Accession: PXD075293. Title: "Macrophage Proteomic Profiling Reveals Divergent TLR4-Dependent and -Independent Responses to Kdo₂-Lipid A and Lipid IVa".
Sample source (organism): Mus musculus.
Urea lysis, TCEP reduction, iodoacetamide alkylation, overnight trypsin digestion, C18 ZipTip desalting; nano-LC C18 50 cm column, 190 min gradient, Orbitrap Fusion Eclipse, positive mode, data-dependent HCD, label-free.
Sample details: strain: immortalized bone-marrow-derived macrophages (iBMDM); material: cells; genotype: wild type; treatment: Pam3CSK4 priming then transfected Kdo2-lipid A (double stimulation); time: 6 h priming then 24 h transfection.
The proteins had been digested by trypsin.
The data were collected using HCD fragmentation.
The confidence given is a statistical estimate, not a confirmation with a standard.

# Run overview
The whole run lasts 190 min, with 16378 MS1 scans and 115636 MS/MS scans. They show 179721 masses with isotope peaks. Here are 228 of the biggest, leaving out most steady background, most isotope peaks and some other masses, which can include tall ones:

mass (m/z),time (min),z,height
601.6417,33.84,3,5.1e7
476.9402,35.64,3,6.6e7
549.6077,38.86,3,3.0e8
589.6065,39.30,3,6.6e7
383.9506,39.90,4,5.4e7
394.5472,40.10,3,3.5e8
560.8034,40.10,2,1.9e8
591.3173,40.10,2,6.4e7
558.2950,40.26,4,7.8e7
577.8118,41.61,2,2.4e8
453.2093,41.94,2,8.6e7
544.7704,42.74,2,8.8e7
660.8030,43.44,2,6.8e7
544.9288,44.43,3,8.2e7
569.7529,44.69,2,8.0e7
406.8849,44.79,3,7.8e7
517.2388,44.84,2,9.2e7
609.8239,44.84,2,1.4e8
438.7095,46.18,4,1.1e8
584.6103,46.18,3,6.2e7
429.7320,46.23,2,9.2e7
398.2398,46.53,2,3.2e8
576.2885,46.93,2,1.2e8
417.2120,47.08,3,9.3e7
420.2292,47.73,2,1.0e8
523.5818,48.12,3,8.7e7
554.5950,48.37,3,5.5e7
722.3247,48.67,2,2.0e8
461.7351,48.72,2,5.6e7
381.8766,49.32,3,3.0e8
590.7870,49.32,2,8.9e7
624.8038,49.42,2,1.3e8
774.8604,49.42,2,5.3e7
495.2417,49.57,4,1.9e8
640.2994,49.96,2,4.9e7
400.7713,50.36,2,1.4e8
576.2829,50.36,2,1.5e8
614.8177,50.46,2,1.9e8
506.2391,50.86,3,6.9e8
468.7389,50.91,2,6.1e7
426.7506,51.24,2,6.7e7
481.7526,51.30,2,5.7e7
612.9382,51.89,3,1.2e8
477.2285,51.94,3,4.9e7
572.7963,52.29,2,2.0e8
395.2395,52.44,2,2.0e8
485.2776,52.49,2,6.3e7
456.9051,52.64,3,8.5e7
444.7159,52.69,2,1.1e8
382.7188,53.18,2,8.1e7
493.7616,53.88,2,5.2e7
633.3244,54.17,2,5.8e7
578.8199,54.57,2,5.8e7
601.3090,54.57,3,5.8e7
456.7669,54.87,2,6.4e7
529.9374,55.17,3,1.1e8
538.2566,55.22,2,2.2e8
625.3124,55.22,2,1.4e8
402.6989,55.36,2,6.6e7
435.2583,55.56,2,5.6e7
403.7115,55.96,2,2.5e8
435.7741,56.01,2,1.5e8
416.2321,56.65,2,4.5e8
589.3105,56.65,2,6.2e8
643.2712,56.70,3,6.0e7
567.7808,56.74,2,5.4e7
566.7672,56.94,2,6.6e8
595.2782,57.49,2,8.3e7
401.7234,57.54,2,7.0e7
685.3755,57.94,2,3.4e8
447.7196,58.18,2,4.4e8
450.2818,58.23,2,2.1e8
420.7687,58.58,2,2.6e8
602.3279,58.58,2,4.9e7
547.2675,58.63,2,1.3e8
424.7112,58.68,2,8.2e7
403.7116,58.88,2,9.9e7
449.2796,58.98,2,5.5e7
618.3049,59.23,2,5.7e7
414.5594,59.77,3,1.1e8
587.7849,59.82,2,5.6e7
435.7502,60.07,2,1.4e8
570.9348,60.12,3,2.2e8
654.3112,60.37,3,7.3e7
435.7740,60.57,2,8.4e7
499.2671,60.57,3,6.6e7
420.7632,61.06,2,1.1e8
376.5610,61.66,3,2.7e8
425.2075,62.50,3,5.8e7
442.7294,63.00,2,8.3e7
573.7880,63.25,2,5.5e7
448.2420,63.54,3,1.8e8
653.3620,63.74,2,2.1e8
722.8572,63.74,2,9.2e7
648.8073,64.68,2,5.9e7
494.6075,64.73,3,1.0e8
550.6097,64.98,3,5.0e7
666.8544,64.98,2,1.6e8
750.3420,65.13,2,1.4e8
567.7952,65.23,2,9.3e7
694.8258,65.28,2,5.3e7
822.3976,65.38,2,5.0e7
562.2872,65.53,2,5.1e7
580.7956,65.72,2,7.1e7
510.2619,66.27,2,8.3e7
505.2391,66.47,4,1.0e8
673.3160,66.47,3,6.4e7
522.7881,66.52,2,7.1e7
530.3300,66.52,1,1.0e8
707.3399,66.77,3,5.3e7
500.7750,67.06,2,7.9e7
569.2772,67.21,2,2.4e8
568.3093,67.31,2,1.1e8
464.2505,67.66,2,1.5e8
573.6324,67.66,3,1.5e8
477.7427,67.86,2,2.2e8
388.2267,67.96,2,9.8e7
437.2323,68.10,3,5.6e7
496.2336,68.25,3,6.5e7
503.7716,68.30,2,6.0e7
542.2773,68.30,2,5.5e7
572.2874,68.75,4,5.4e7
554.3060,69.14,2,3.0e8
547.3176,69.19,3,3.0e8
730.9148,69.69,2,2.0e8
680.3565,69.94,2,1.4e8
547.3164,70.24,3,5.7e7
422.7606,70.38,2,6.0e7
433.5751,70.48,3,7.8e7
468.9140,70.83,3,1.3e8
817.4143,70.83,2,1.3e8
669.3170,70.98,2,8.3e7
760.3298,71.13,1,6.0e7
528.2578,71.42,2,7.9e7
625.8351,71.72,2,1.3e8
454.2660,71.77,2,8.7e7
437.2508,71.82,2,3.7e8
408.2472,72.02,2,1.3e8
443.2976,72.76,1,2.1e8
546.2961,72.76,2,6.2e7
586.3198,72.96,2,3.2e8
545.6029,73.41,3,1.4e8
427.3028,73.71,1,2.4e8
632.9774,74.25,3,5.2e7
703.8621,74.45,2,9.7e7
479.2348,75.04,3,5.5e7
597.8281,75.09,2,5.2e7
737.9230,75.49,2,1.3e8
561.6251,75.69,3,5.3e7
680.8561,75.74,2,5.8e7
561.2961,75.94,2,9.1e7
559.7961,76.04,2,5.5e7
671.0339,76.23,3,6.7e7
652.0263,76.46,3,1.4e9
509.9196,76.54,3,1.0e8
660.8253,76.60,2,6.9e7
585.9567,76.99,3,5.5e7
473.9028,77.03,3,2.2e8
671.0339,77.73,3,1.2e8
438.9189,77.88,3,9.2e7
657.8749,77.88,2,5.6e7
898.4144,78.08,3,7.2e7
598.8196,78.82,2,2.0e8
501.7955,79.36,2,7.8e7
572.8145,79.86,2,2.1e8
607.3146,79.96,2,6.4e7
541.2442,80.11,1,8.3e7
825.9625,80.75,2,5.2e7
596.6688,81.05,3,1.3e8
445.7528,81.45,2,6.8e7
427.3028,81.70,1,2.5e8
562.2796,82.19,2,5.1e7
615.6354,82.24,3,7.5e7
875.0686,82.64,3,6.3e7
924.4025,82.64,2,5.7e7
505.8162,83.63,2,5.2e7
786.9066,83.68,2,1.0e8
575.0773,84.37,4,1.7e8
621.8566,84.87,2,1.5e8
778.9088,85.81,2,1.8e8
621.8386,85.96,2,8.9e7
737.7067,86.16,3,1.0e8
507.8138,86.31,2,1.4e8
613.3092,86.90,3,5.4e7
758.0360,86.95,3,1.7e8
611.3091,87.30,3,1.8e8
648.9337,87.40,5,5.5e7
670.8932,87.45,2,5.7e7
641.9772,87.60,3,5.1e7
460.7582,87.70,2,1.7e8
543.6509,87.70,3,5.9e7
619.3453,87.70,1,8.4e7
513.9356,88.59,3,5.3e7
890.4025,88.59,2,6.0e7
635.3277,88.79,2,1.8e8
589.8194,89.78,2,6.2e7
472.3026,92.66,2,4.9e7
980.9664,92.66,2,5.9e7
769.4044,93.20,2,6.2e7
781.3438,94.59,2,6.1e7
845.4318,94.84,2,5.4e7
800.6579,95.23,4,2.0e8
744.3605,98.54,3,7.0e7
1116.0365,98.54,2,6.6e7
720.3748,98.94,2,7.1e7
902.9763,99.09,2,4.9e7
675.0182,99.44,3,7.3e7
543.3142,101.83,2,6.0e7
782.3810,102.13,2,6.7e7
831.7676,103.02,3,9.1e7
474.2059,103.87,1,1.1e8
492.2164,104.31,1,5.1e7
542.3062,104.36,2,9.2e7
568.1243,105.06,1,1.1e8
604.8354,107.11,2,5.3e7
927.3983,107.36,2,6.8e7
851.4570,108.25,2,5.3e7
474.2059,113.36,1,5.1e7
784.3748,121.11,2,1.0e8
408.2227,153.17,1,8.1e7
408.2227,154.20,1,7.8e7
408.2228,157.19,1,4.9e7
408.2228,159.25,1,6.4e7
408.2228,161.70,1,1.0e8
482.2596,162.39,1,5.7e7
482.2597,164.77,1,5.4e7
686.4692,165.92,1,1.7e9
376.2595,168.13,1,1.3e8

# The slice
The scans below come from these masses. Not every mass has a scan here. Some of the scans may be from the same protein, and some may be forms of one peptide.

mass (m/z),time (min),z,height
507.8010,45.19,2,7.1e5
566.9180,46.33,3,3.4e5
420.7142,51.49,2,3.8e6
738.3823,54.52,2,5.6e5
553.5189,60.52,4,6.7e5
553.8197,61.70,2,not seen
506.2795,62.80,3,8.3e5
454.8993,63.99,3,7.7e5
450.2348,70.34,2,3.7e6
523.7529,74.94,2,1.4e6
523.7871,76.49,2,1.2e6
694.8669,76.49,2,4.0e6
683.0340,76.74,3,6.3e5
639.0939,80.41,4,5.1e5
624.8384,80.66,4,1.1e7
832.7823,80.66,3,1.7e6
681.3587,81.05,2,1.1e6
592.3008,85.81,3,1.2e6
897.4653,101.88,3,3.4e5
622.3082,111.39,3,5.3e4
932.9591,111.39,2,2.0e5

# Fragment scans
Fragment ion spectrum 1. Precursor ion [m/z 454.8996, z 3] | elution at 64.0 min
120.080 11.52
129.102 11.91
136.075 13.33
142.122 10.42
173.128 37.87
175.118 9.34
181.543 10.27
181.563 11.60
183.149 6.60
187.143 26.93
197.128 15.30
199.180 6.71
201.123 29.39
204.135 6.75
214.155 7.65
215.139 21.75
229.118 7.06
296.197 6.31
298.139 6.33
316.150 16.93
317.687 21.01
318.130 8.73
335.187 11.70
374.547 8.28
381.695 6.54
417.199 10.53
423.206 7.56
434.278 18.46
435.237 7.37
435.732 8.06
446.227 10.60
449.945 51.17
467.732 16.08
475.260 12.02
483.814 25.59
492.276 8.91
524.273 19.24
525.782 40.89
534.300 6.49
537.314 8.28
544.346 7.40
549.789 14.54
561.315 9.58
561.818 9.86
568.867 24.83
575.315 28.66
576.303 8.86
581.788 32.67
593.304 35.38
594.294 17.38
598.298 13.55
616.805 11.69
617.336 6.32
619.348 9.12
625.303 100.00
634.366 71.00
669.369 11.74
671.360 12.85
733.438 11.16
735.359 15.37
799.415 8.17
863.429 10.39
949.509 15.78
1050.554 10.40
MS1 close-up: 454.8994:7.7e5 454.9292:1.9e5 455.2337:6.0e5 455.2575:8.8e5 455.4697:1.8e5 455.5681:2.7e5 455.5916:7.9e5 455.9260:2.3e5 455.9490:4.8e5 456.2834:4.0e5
Assigned peaks: y1 (175.118), y3 (435.237), y4 (598.298), y5 (735.359), y7^2 (467.732), y8^2 (524.273), y9^2 (581.788), y10^2 (625.303), b2 (201.123), b3 (316.150), y4-CH4SO (534.300), y5-CH4SO (671.360), y6-CH4SO (799.415), y7-CH4SO^2 (435.732), y8-CH4SO^2 (492.276), y9-CH4SO^2 (549.789), y10-CH4SO^2 (593.304), b3-H2O (298.139), a2 (173.128), imm(Y) (136.075)
Peptide candidates:
  ISDLAQHYLM(ox)R | firm, 99%
Protein: T-complex protein 1 subunit gamma (Cct3, P80318)

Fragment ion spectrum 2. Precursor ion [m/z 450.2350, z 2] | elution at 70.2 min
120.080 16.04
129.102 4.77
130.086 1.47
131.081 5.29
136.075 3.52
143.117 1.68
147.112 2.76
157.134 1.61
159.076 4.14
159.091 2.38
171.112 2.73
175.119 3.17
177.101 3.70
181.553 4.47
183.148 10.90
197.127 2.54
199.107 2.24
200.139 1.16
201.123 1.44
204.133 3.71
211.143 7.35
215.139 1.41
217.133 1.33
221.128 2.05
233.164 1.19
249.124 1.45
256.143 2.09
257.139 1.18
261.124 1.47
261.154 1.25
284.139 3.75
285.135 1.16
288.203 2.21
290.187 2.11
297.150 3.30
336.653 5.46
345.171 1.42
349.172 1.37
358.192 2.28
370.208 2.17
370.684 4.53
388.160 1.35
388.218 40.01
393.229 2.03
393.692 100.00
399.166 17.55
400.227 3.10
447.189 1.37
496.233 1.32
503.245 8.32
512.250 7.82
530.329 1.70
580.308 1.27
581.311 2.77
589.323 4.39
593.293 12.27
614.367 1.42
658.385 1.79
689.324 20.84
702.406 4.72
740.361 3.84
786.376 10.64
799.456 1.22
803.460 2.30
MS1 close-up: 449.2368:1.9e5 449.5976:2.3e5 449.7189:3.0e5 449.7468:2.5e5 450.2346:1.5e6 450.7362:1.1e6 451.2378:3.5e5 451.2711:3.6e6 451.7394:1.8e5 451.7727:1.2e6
Assigned peaks: y1 (147.112), y2 (204.133), y4 (388.218), y5 (503.245), y6 (689.324), y7 (786.376), y7^2 (393.692), b2 (211.143), b4 (512.250), y1-H2O (129.102), y1-NH3 (130.086), y4-H2O (370.208), y6-NH3^2 (336.653), a2 (183.148), internal PW-CO (256.143), internal PW (284.139), internal PWD (399.166), imm(W) (159.091)
Peptide candidates:
  LPWDPSGK | firm, 99%
Protein: Small ribosomal subunit protein uS3 (Rps3, P62908)

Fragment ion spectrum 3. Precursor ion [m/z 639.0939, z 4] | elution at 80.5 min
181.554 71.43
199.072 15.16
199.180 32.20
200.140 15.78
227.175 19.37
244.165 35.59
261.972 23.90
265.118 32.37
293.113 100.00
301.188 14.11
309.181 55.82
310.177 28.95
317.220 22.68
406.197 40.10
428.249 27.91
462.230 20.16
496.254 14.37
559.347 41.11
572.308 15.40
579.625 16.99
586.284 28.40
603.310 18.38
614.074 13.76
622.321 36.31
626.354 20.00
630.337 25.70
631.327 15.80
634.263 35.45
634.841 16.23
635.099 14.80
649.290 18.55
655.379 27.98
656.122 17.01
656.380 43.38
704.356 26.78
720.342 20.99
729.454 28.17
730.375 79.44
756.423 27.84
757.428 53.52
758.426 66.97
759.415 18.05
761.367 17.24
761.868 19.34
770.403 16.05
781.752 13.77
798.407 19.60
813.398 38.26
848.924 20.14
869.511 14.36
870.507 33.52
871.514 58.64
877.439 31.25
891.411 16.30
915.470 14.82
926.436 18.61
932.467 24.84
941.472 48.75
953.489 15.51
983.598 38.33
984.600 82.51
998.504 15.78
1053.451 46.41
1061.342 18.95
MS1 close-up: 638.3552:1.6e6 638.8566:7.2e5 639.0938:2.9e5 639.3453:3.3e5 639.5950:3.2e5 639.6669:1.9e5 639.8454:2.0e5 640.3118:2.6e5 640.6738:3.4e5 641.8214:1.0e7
Assigned peaks: y2 (317.220), y4 (559.347), y6 (729.454), b14^2 (798.407), b15^2 (848.924), b16^2 (877.439), b18^2 (941.472), y3-H2O (428.249), b18-H2O^2 (932.467), precursor-NH3^4 (634.841)
Peptide candidates:
  IVSRPEELREDDVGTGAGLLEIK(cam) | speculative, 25%
  IVSRPEELREDDVGTGAGLLE(cam)IK | speculative, 15%
  something else | tentative, 60%
Protein: T-complex protein 1 subunit gamma (Cct3, P80318), if the peptide is right

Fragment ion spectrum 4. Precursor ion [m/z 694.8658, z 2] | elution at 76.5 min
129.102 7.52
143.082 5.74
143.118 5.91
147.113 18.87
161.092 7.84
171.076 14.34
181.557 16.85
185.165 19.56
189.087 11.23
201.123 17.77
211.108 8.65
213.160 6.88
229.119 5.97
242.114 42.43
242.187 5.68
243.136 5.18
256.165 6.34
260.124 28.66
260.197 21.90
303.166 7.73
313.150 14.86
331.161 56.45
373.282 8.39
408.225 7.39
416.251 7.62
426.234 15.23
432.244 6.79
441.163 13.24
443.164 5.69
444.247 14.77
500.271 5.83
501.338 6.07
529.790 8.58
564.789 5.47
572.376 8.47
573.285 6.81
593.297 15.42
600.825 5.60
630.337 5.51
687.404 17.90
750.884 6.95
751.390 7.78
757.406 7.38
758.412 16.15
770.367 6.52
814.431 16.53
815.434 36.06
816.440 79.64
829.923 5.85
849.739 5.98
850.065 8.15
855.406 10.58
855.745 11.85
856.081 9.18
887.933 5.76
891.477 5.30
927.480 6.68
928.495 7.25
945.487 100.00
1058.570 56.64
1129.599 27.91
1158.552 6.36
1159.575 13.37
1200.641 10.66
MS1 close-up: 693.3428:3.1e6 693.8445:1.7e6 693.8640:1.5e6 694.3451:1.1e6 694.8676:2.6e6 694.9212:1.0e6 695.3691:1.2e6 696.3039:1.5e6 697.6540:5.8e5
Assigned peaks: y1 (147.113), y2 (260.197), y3 (373.282), y4 (501.338), y5 (572.376), y6 (687.404), y7 (816.440), y8 (945.487), y9 (1058.570), y9^2 (529.790), y10 (1129.599), y11 (1200.641), y11^2 (600.825), b2 (189.087), b3 (260.124), b4 (331.161), b5 (444.247), b6 (573.285), y1-H2O (129.102), y2-H2O (242.187), y8-H2O (927.480), b2-H2O (171.076), b3-H2O (242.114), b4-H2O (313.150), b5-H2O (426.234), a2 (161.092), a4 (303.166), a5 (416.251), internal AA (143.082), internal LE (243.136), internal AAL (256.165)
Peptide candidates:
  STAALEEDAQILK | firm, 99%
Protein: Rho guanine nucleotide exchange factor 7 (Arhgef7, Q9ES28) (or a close relative)

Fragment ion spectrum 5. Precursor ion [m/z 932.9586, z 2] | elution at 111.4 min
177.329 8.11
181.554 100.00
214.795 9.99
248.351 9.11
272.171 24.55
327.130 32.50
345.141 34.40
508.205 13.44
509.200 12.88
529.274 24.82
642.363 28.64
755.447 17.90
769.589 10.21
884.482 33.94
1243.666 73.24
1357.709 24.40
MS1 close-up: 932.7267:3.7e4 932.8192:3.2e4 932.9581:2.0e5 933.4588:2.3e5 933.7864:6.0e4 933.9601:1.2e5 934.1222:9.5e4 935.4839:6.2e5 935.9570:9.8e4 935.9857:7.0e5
Assigned peaks: y2 (272.171), y4 (529.274), y5 (642.363), y6 (755.447), y7 (884.482), y10 (1243.666), y11 (1357.709), b4 (345.141), b5 (508.205), b4-H2O (327.130)
Peptide candidates:
  (ac)-ASSGYNPYVEIIEQPR | firm, 99%
Protein: Proto-oncogene c-Rel (Rel, P15307)

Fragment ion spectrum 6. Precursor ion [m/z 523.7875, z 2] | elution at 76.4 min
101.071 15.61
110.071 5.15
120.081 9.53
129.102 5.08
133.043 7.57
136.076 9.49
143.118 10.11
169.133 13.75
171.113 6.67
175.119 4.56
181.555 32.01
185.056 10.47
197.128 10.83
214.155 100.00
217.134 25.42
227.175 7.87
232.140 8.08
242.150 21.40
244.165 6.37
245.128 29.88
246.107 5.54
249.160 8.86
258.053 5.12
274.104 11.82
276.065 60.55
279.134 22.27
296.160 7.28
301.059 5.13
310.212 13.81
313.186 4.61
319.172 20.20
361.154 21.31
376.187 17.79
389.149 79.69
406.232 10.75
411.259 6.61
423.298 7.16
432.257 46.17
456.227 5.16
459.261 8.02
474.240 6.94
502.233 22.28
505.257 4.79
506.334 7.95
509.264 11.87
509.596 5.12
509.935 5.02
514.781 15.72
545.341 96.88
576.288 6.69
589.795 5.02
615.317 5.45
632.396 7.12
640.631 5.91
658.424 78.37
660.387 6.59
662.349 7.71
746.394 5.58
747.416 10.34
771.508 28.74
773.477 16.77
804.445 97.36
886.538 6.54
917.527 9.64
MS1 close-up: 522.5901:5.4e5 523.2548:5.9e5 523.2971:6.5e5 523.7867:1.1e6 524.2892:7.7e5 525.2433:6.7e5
Assigned peaks: y1 (175.119), y2 (232.140), y3 (319.172), y4 (432.257), y5 (545.341), y6 (658.424), y7 (771.508), y8 (886.538), b2 (276.065), b3 (389.149), b4 (502.233), b5 (615.317), b2-H2O (258.053), a1 (133.043), a3 (361.154), a4 (474.240), precursor-H2O^2 (514.781), internal II (227.175)
Peptide candidates:
  C(cam)DIIIISGR | firm, 99%
Protein: Vigilin (Hdlbp, Q8VDJ3)

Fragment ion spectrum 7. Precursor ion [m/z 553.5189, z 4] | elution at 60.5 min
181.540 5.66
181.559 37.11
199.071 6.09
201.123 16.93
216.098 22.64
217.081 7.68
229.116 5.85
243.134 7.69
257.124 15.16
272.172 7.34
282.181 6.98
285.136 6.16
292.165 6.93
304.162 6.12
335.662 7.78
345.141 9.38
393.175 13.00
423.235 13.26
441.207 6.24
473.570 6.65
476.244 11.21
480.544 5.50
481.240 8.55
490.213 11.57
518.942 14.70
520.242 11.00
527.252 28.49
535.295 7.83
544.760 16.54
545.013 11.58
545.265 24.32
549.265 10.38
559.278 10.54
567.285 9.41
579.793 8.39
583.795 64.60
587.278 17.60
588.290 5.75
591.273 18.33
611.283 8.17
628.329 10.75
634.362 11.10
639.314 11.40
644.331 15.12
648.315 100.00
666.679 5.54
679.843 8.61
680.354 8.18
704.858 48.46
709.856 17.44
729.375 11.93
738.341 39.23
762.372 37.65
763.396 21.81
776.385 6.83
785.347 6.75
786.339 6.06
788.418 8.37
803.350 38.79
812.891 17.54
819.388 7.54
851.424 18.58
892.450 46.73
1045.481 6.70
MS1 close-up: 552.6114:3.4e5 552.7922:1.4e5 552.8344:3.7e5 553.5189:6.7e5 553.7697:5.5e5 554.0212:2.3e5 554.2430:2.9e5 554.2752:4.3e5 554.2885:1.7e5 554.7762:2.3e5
Assigned peaks: y3 (423.235), y8^2 (527.252), y9^2 (583.795), y10^2 (648.315), y11^2 (704.858), y12^2 (762.372), y13^2 (812.891), b5 (587.278), b7 (803.350), b9 (1045.481), y10-H2O^2 (639.314), b4-H2O (441.207), b5-H2O^2 (285.136), b6-H2O^2 (335.662), b7-H2O (785.347), b7-H2O^2 (393.175), precursor-NH3^4 (549.265), internal ES-H2O (199.071), internal SQ (216.098), internal ES (217.081), internal IE (243.134), internal ESQ (345.141)
Peptide candidates:
  K(cam)GESQTDIEITREEDFTR | speculative, 20%
  KGE(cam)SQTDIEITREEDFTR | speculative, 10%
  something else | fair, 70%
Protein: T-complex protein 1 subunit gamma (Cct3, P80318), if the peptide is right

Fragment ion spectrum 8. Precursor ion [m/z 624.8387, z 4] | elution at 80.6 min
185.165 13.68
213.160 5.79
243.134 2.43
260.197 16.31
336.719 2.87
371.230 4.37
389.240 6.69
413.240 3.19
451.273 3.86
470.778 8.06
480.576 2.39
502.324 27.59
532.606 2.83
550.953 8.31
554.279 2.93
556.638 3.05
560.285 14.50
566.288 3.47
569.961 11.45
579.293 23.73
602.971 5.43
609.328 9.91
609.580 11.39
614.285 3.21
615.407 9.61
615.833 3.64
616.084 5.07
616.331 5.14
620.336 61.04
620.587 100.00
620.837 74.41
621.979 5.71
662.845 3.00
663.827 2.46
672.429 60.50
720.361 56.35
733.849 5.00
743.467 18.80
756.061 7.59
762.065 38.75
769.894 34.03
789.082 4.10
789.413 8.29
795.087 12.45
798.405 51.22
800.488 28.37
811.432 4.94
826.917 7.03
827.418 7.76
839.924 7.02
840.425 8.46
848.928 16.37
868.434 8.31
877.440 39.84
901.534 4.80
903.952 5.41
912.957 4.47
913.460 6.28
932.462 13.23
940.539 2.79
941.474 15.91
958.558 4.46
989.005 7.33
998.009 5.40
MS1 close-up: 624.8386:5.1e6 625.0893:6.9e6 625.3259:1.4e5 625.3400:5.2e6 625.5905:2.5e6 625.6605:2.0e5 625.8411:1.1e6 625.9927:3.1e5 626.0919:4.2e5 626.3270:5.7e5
Assigned peaks: y2 (260.197), y3 (389.240), y4 (502.324), y5 (615.407), y6 (672.429), y6^2 (336.719), y7 (743.467), y8 (800.488), y9 (901.534), y9^2 (451.273), y10 (958.558), y21^3 (762.065), y22^3 (795.087), b2 (213.160), b7 (811.432), b11^2 (662.845), b12^2 (720.361), b12^3 (480.576), b13^2 (769.894), b14^2 (798.405), b14^3 (532.606), b15^2 (848.928), b15^3 (566.288), b16^2 (877.440), b17^2 (912.957), b18^2 (941.474), b19^2 (998.009), y3-H2O (371.230), y10-H2O (940.539), y10-H2O^2 (470.778), b15-H2O^2 (839.924), b16-H2O^2 (868.434), b17-H2O^2 (903.952), b18-H2O^2 (932.462), b19-H2O^2 (989.005), a2 (185.165), precursor-H2O^4 (620.336), precursor-NH3^4 (620.587), internal EL (243.134), internal GLLE (413.240), precursor-NH3^4+i (620.837), b15-H2O^2+i (840.425), b17^2+i (913.460)
Peptide candidates:
  IVSRPEELREDDVGTGAGLLEIK | firm, 99%
Protein: T-complex protein 1 subunit gamma (Cct3, P80318)

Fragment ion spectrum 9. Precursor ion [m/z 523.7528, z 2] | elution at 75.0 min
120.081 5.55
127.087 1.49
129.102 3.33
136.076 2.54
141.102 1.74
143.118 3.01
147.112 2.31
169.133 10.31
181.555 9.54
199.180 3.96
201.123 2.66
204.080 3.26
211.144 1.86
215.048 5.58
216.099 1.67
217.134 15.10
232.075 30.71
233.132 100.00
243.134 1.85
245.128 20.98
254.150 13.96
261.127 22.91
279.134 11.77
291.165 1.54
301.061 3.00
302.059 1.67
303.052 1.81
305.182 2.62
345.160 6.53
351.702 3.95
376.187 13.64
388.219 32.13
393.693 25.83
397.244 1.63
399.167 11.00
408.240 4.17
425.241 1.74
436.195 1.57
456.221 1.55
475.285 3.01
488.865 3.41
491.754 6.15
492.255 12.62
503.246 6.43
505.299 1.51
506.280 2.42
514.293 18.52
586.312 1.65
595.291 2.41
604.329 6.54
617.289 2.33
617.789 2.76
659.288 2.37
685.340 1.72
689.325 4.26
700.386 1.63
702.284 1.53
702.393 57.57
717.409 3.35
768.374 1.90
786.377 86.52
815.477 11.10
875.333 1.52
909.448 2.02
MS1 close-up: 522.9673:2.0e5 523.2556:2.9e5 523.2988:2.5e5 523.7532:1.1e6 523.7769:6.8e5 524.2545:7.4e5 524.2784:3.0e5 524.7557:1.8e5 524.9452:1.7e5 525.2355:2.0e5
Relative to scan 2, this peptide measures about 147.04 Da heavier. The peaks in common include that scan's y1, y4, y5, y6, y7 and y7^2. Shifted by that mass: scan 2's b4 to 659.288 (b5 here).
Assigned peaks: y1 (147.112), y3 (291.165), y4 (388.219), y5 (503.246), y6 (689.325), y7 (786.377), y7^2 (393.693), b2 (261.127), b5 (659.288), y1-H2O (129.102), y7-H2O (768.374), b5-CH4SO (595.291), a2 (233.132), precursor-CH4SO^2 (491.754), internal LP (211.144), internal PWD (399.167)
Peptide candidates:
  M(ox)LPWDPSGK | firm, 99%
Protein: Small ribosomal subunit protein uS3 (Rps3, P62908)

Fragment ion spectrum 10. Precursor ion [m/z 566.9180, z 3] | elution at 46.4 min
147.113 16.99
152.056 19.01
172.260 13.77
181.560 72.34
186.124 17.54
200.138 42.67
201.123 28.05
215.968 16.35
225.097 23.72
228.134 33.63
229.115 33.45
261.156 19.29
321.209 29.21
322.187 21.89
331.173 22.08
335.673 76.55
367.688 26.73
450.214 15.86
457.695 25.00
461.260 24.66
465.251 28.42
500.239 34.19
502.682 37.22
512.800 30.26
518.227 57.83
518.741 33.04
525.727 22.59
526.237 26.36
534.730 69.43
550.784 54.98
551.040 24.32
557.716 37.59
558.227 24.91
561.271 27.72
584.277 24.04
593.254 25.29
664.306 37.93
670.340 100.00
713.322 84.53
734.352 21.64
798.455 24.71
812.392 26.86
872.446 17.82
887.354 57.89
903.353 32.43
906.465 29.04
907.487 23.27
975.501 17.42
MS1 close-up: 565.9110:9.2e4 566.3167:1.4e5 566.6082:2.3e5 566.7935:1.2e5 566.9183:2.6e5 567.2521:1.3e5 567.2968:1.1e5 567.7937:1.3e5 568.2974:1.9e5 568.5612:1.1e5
Assigned peaks: y2 (322.187), y7 (887.354), b5 (584.277), b6 (713.322), b7 (812.392), b8^2 (450.214)
Peptide candidates:
  RPSDQEVSESM(ox)DFR | good, 90%
Protein: Proto-oncogene c-Rel (Rel, P15307)

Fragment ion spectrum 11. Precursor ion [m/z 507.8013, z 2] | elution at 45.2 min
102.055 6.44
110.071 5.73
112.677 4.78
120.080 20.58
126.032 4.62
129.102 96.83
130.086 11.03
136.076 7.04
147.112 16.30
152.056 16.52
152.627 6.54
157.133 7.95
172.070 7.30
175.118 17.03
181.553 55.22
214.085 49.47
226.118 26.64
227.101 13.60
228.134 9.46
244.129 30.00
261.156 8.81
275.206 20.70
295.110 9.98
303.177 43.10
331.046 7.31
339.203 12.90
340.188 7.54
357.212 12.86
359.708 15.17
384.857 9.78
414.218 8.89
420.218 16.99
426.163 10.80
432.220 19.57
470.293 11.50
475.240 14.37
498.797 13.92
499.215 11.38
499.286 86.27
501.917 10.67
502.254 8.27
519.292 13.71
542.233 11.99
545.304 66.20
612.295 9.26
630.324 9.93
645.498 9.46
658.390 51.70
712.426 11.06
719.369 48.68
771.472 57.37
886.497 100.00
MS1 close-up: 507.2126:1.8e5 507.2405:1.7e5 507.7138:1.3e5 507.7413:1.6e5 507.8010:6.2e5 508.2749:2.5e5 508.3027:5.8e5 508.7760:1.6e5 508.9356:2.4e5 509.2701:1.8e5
Assigned peaks: y1 (175.118), y2 (303.177), y3 (432.220), y4 (545.304), y5 (658.390), y6 (771.472), y7 (886.497), b2 (244.129), b3 (357.212), b4 (470.293), b6 (712.426), b2-H2O (226.118), b2-NH3 (227.101), b3-H2O (339.203), b3-NH3 (340.188), precursor-H2O^2 (498.797), precursor-NH3^2 (499.286), imm(E) (102.055)
Peptide candidates:
  KDLIIEQR | firm, 99%
Protein: Vigilin (Hdlbp, Q8VDJ3)

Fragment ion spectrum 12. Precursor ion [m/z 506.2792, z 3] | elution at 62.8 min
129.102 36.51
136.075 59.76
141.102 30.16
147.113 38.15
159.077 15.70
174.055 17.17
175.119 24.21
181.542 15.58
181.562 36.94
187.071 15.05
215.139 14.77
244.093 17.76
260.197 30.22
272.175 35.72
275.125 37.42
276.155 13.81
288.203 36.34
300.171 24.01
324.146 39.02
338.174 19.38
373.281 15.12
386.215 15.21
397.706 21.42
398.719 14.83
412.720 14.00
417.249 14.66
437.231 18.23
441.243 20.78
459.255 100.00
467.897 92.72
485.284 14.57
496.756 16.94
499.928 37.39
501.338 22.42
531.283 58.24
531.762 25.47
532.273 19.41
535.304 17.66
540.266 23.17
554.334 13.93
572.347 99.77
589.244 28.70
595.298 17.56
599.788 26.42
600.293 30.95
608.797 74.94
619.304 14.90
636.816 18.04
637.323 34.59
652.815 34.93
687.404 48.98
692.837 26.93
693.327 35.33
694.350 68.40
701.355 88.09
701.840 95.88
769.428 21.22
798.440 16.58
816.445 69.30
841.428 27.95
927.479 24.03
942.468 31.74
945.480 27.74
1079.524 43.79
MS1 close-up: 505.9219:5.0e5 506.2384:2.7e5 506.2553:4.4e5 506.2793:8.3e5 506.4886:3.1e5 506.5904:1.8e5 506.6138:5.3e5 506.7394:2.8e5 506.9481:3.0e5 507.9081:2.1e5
Compared with scan 4, this peptide measures about 128.10 Da heavier. Recurring here: scan 4's y1, y2, y3, y4, y6, y7 and y8. Shifted by that mass: scan 4's b4 to 459.255 (b5 here).
Assigned peaks: y1 (147.113), y2 (260.197), y3 (373.281), y4 (501.338), y6 (687.404), y7 (816.445), y8 (945.480), b5 (459.255), y1-H2O (129.102), y7-H2O (798.440), y8-H2O (927.479), b5-H2O (441.243), b6-H2O (554.334)
Peptide candidates:
  KSTAALEEDAQILK | firm, 99%
Protein: Rho guanine nucleotide exchange factor 7 (Arhgef7, Q9ES28) (or a close relative)

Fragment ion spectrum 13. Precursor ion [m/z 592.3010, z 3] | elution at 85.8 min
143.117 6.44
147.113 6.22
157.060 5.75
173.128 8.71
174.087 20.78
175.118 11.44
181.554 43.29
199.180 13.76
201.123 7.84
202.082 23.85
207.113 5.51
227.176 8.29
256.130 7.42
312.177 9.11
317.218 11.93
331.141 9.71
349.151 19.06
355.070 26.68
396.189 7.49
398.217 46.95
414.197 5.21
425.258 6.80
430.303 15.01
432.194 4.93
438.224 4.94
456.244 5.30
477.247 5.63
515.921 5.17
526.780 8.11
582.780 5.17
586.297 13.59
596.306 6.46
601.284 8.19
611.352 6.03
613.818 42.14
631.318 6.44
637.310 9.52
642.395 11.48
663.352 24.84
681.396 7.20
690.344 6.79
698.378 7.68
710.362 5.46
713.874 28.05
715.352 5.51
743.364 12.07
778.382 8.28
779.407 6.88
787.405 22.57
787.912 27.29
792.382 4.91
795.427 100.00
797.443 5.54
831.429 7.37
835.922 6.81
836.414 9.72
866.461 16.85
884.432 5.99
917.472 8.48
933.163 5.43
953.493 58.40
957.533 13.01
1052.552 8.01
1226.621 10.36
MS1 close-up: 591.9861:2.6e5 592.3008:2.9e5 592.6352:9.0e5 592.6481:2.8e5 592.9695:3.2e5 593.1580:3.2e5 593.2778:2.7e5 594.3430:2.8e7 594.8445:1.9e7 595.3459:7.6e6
Assigned peaks: y1 (175.118), y2 (312.177), y3 (425.258), y5 (698.378), y6 (795.427), y6^2 (398.217), y7 (866.461), y8 (953.493), y8^2 (477.247), y9 (1052.552), y9^2 (526.780), y11 (1226.621), y11^2 (613.818), y12^2 (663.352), y13^2 (713.874), y14^2 (787.405), b2 (202.082), b3 (349.151), b3-H2O (331.141), b4-H2O (432.194), b15-NH3^2 (792.382), a2 (174.087), precursor-H2O^3 (586.297), internal TV-CO (173.128), internal TV (201.123), internal SAP (256.130), y14^2+i (787.912)
Peptide candidates:
  NSFTVSSVSAPSWLHR | firm, 99%
Protein: Vigilin (Hdlbp, Q8VDJ3)

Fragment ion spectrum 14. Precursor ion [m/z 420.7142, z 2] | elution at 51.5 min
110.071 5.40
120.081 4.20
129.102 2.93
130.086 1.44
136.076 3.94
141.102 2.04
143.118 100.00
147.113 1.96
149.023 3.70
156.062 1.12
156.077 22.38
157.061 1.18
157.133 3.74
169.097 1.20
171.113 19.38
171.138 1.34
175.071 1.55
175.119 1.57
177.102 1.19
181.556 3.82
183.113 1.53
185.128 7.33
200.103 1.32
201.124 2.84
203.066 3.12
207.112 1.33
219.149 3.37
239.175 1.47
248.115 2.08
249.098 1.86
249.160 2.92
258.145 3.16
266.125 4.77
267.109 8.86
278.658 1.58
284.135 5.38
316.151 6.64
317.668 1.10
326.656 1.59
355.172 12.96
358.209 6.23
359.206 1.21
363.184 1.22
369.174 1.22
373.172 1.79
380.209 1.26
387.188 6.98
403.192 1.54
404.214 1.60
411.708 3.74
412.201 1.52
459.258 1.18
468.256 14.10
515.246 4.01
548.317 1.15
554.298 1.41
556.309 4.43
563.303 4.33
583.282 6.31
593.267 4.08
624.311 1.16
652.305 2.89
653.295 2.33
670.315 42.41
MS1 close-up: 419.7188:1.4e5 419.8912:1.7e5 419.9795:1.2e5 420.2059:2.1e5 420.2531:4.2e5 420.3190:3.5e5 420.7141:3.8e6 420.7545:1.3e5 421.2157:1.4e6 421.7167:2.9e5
Assigned peaks: y1 (156.077), y2 (284.135), y3 (355.172), y4 (468.256), y5 (583.282), y6 (670.315), b2 (171.113), b3 (258.145), b4 (373.172), y2-H2O (266.125), y2-NH3 (267.109), y6-H2O (652.305), y6-NH3 (653.295), y6-H2O^2 (326.656), a2 (143.118), precursor-H2O^2 (411.708), precursor-NH3^2 (412.201), internal LA-CO (157.133), internal SD-CO (175.071), internal IS-H2O (183.113), internal LA (185.128), internal AQ (200.103), internal IS (201.124), internal SD (203.066), internal ISD (316.151), internal SDLA (387.188), imm(H) (110.071)
Peptide candidates:
  GISDLAQH | firm, 99%
Protein: T-complex protein 1 subunit gamma (Cct3, P80318)

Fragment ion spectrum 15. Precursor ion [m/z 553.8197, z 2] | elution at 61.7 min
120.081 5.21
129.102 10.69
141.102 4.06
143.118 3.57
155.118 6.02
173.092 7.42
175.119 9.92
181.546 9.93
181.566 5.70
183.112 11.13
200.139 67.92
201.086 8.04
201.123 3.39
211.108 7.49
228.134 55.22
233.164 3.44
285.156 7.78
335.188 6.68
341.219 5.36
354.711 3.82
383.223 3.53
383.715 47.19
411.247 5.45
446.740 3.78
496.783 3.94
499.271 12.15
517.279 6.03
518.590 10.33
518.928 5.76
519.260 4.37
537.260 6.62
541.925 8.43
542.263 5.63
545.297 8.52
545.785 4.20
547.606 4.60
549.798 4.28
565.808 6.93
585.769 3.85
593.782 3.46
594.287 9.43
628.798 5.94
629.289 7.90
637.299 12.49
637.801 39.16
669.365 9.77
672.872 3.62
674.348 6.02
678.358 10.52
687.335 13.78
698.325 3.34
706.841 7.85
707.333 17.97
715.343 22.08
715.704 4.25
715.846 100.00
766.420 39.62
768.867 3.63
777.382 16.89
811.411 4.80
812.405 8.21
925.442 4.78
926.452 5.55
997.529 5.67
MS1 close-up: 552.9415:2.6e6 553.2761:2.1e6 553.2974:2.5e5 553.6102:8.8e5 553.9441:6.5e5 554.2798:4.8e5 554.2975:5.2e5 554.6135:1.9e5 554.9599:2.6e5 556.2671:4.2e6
Assigned peaks: y1 (175.119), y6 (669.365), y6^2 (335.188), y7 (766.420), y7^2 (383.715), b2 (228.134), b3 (341.219), b2-NH3 (211.108), a2 (200.139)
Peptide candidates:
  INIPPPSVNR | tentative, 40%
  something else | tentative, 60%
Protein: Vigilin (Hdlbp, Q8VDJ3), if the peptide is right

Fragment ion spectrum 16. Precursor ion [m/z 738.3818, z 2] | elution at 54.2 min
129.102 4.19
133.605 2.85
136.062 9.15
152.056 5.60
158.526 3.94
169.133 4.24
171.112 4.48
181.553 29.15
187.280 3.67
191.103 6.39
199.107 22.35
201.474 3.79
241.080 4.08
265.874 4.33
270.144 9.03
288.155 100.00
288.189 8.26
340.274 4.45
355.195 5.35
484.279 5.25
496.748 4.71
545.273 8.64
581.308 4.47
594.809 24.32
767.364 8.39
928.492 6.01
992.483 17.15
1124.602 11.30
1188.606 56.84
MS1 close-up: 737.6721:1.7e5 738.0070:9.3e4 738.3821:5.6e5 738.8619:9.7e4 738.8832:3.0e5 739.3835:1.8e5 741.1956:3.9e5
Assigned peaks: y2 (191.103), y3 (288.155), y5 (484.279), b3 (355.195), b7 (767.364), b9 (992.483), b9^2 (496.748), b10^2 (545.273), b11 (1188.606), b11^2 (594.809), y3-H2O (270.144), b9-CH4SO (928.492), b11-CH4SO (1124.602), internal PT-CO (171.112), internal PT (199.107)
Peptide candidates:
  KPEPPAM(ox)PQPVPTA | fair, 75%
  KPEP(ox)PAMPQPVPTA | speculative, 5%
  KPEPP(ox)AMPQPVPTA | speculative, 5%
Protein: Small ribosomal subunit protein uS3 (Rps3, P62908)

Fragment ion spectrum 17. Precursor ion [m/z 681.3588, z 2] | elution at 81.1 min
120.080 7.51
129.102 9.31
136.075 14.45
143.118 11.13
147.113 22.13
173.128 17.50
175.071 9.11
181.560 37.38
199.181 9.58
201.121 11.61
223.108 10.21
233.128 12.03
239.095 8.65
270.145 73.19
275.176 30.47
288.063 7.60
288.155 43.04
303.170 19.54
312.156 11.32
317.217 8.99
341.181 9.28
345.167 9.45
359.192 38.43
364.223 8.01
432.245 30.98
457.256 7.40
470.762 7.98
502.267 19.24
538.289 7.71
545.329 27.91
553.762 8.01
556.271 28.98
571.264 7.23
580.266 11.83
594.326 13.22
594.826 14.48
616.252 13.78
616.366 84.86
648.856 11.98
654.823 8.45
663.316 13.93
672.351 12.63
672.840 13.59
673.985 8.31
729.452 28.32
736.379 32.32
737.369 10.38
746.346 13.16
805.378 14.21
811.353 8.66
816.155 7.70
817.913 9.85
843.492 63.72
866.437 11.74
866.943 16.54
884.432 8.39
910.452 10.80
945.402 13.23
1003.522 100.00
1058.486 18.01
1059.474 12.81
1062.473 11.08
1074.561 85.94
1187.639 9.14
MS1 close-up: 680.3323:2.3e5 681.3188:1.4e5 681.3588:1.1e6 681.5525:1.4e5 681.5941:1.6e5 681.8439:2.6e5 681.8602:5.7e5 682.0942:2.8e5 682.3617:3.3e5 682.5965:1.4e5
Assigned peaks: y1 (147.113), y3 (317.217), y4 (432.245), y5 (545.329), y6 (616.366), y7 (729.452), y8 (843.492), y9 (1003.522), y9^2 (502.267), y10 (1074.561), y11 (1187.639), y11^2 (594.326), b2 (175.071), b3 (288.155), b4 (359.192), b7 (746.346), y1-H2O (129.102), b3-H2O (270.145), b4-H2O (341.181), precursor-H2O^2 (672.351), precursor-NH3^2 (672.840), internal SL-CO (173.128), internal SL (201.121), y11^2+i (594.826)
Peptide candidates:
  SSLAC(cam)NIALDAVK | firm, 99%
Protein: T-complex protein 1 subunit gamma (Cct3, P80318)

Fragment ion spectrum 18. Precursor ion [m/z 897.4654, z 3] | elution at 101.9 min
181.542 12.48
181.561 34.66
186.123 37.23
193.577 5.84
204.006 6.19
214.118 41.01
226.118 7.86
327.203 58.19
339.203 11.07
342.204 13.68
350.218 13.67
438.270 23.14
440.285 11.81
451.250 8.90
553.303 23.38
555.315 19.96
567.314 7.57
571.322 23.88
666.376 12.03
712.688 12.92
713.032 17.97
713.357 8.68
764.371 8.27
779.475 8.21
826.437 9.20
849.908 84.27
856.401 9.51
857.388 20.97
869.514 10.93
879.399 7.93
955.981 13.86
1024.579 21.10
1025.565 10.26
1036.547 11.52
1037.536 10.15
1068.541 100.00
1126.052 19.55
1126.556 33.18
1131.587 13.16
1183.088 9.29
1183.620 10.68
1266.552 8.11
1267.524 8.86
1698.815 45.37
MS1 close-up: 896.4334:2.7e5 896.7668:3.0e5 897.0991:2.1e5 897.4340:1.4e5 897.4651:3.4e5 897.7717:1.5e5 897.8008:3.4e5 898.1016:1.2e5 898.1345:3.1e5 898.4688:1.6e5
Assigned peaks: y7 (826.437), y17 (1698.815), y17^2 (849.908), y19^2 (955.981), y21^2 (1068.541), y22^2 (1126.052), b2 (214.118), b3 (327.203), b4 (440.285), b5 (555.315), y10-NH3 (1126.556), y15-NH3^2 (764.371), y21-CH4SO^2 (1036.547), a2 (186.123), internal PQ (226.118), internal PQL (339.203), internal LLD (342.204), internal PQLV (438.270)
Peptide candidates:
  NVLLDPQLVPGGGASEM(ox)AVAH(cam)ALTEK | speculative, 15%
  NVLLDPQLVP(ox)GGGASEMAVAH(cam)ALTEK | speculative, 10%
  NVLLDPQLVPGGGASEM(ox)AVAHALTE(cam)K | speculative, 10%
  something else | fair, 65%
Protein: T-complex protein 1 subunit gamma (Cct3, P80318), if the peptide is right

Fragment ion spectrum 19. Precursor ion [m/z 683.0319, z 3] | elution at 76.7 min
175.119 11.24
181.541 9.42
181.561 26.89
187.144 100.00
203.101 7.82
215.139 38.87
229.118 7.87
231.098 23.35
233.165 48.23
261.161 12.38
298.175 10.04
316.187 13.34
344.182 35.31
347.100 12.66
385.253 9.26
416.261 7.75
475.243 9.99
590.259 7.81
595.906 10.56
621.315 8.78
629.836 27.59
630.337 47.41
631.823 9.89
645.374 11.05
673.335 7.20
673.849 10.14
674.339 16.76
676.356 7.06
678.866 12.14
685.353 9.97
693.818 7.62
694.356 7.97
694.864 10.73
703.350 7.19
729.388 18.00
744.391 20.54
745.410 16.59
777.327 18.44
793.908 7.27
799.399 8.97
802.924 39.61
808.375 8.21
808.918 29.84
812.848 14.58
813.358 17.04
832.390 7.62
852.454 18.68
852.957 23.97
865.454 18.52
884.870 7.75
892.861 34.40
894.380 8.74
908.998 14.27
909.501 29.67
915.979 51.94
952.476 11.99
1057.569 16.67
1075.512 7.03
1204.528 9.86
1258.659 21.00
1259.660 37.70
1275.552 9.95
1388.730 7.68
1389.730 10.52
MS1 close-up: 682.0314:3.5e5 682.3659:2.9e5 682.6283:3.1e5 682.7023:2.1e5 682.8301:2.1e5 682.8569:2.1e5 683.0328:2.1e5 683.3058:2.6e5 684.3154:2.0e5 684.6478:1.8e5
Assigned peaks: y1 (175.119), y4 (416.261), y12^2 (678.866), y13^2 (729.388), y14^2 (802.924), y15^2 (852.454), y16^2 (908.998), b2 (231.098), b3 (344.182), a2 (203.101), a3 (316.187), y15^2+i (852.957), y16^2+i (909.501)
Peptide candidates:
  TEIVFTGEK(cam)EQLAQAVAR | speculative, 20%
  TEIVFTGEKE(cam)QLAQAVAR | speculative, 10%
  TEIVFTGE(cam)KEQLAQAVAR | speculative, 10%
  something else | tentative, 60%
Protein: Vigilin (Hdlbp, Q8VDJ3), if the peptide is right

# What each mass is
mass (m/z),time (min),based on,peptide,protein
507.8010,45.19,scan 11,KDLIIEQR,Hdlbp
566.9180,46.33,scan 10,RPSDQEVSESM(ox)DFR,Rel
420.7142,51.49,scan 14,GISDLAQH,Cct3
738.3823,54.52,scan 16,KPEPPAM(ox)PQPVPTA (site uncertain),Rps3
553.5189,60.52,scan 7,K(cam)GESQTDIEITREEDFTR (only a guess),"Cct3, if the peptide is right"
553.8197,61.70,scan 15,INIPPPSVNR (only a guess),"Hdlbp, if the peptide is right"
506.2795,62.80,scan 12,KSTAALEEDAQILK,Arhgef7 (or a close relative)
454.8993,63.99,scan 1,ISDLAQHYLM(ox)R,Cct3
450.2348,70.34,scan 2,LPWDPSGK,Rps3
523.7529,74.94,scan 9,M(ox)LPWDPSGK,Rps3
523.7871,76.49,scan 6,C(cam)DIIIISGR,Hdlbp
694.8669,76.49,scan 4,STAALEEDAQILK,Arhgef7 (or a close relative)
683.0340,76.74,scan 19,TEIVFTGEK(cam)EQLAQAVAR (only a guess),"Hdlbp, if the peptide is right"
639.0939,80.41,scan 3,IVSRPEELREDDVGTGAGLLEIK(cam) (only a guess),"Cct3, if the peptide is right"
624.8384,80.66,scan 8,IVSRPEELREDDVGTGAGLLEIK,Cct3
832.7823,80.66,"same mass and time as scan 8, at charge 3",IVSRPEELREDDVGTGAGLLEIK,Cct3
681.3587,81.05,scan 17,SSLAC(cam)NIALDAVK,Cct3
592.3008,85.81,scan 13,NSFTVSSVSAPSWLHR,Hdlbp
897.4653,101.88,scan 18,NVLLDPQLVPGGGASEM(ox)AVAH(cam)ALTEK (only a guess),"Cct3, if the peptide is right"
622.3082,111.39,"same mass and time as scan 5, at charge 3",(ac)-ASSGYNPYVEIIEQPR,Rel
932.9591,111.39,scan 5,(ac)-ASSGYNPYVEIIEQPR,Rel

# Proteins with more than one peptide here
- Scans 1, 8, 14 and 17: 4 peptides of T-complex protein 1 subunit gamma (Cct3, P80318). These scans cover residues 169-181, 295-306 and 331-353 of its 545 residues. Scans 3, 7 and 18 may belong here too.
- Scans 2, 9 and 16: 3 peptides of Small ribosomal subunit protein uS3 (Rps3, P62908). These scans cover residues 189-197 and 230-243 of its 243 residues.
- Scans 4 and 12: 2 peptides of Rho guanine nucleotide exchange factor 7 (Arhgef7, Q9ES28). These scans cover residues 681-694 of its 862 residues. Each could also come from a close relative.
- Scans 5 and 10: 2 peptides of Proto-oncogene c-Rel (Rel, P15307). These scans cover residues 2-17 and 265-278 of its 587 residues.
- Scans 6, 11 and 13: 3 peptides of Vigilin (Hdlbp, Q8VDJ3). These scans cover residues 362-377, 510-517 and 948-956 of its 1268 residues. Scans 15 and 19 may belong here too.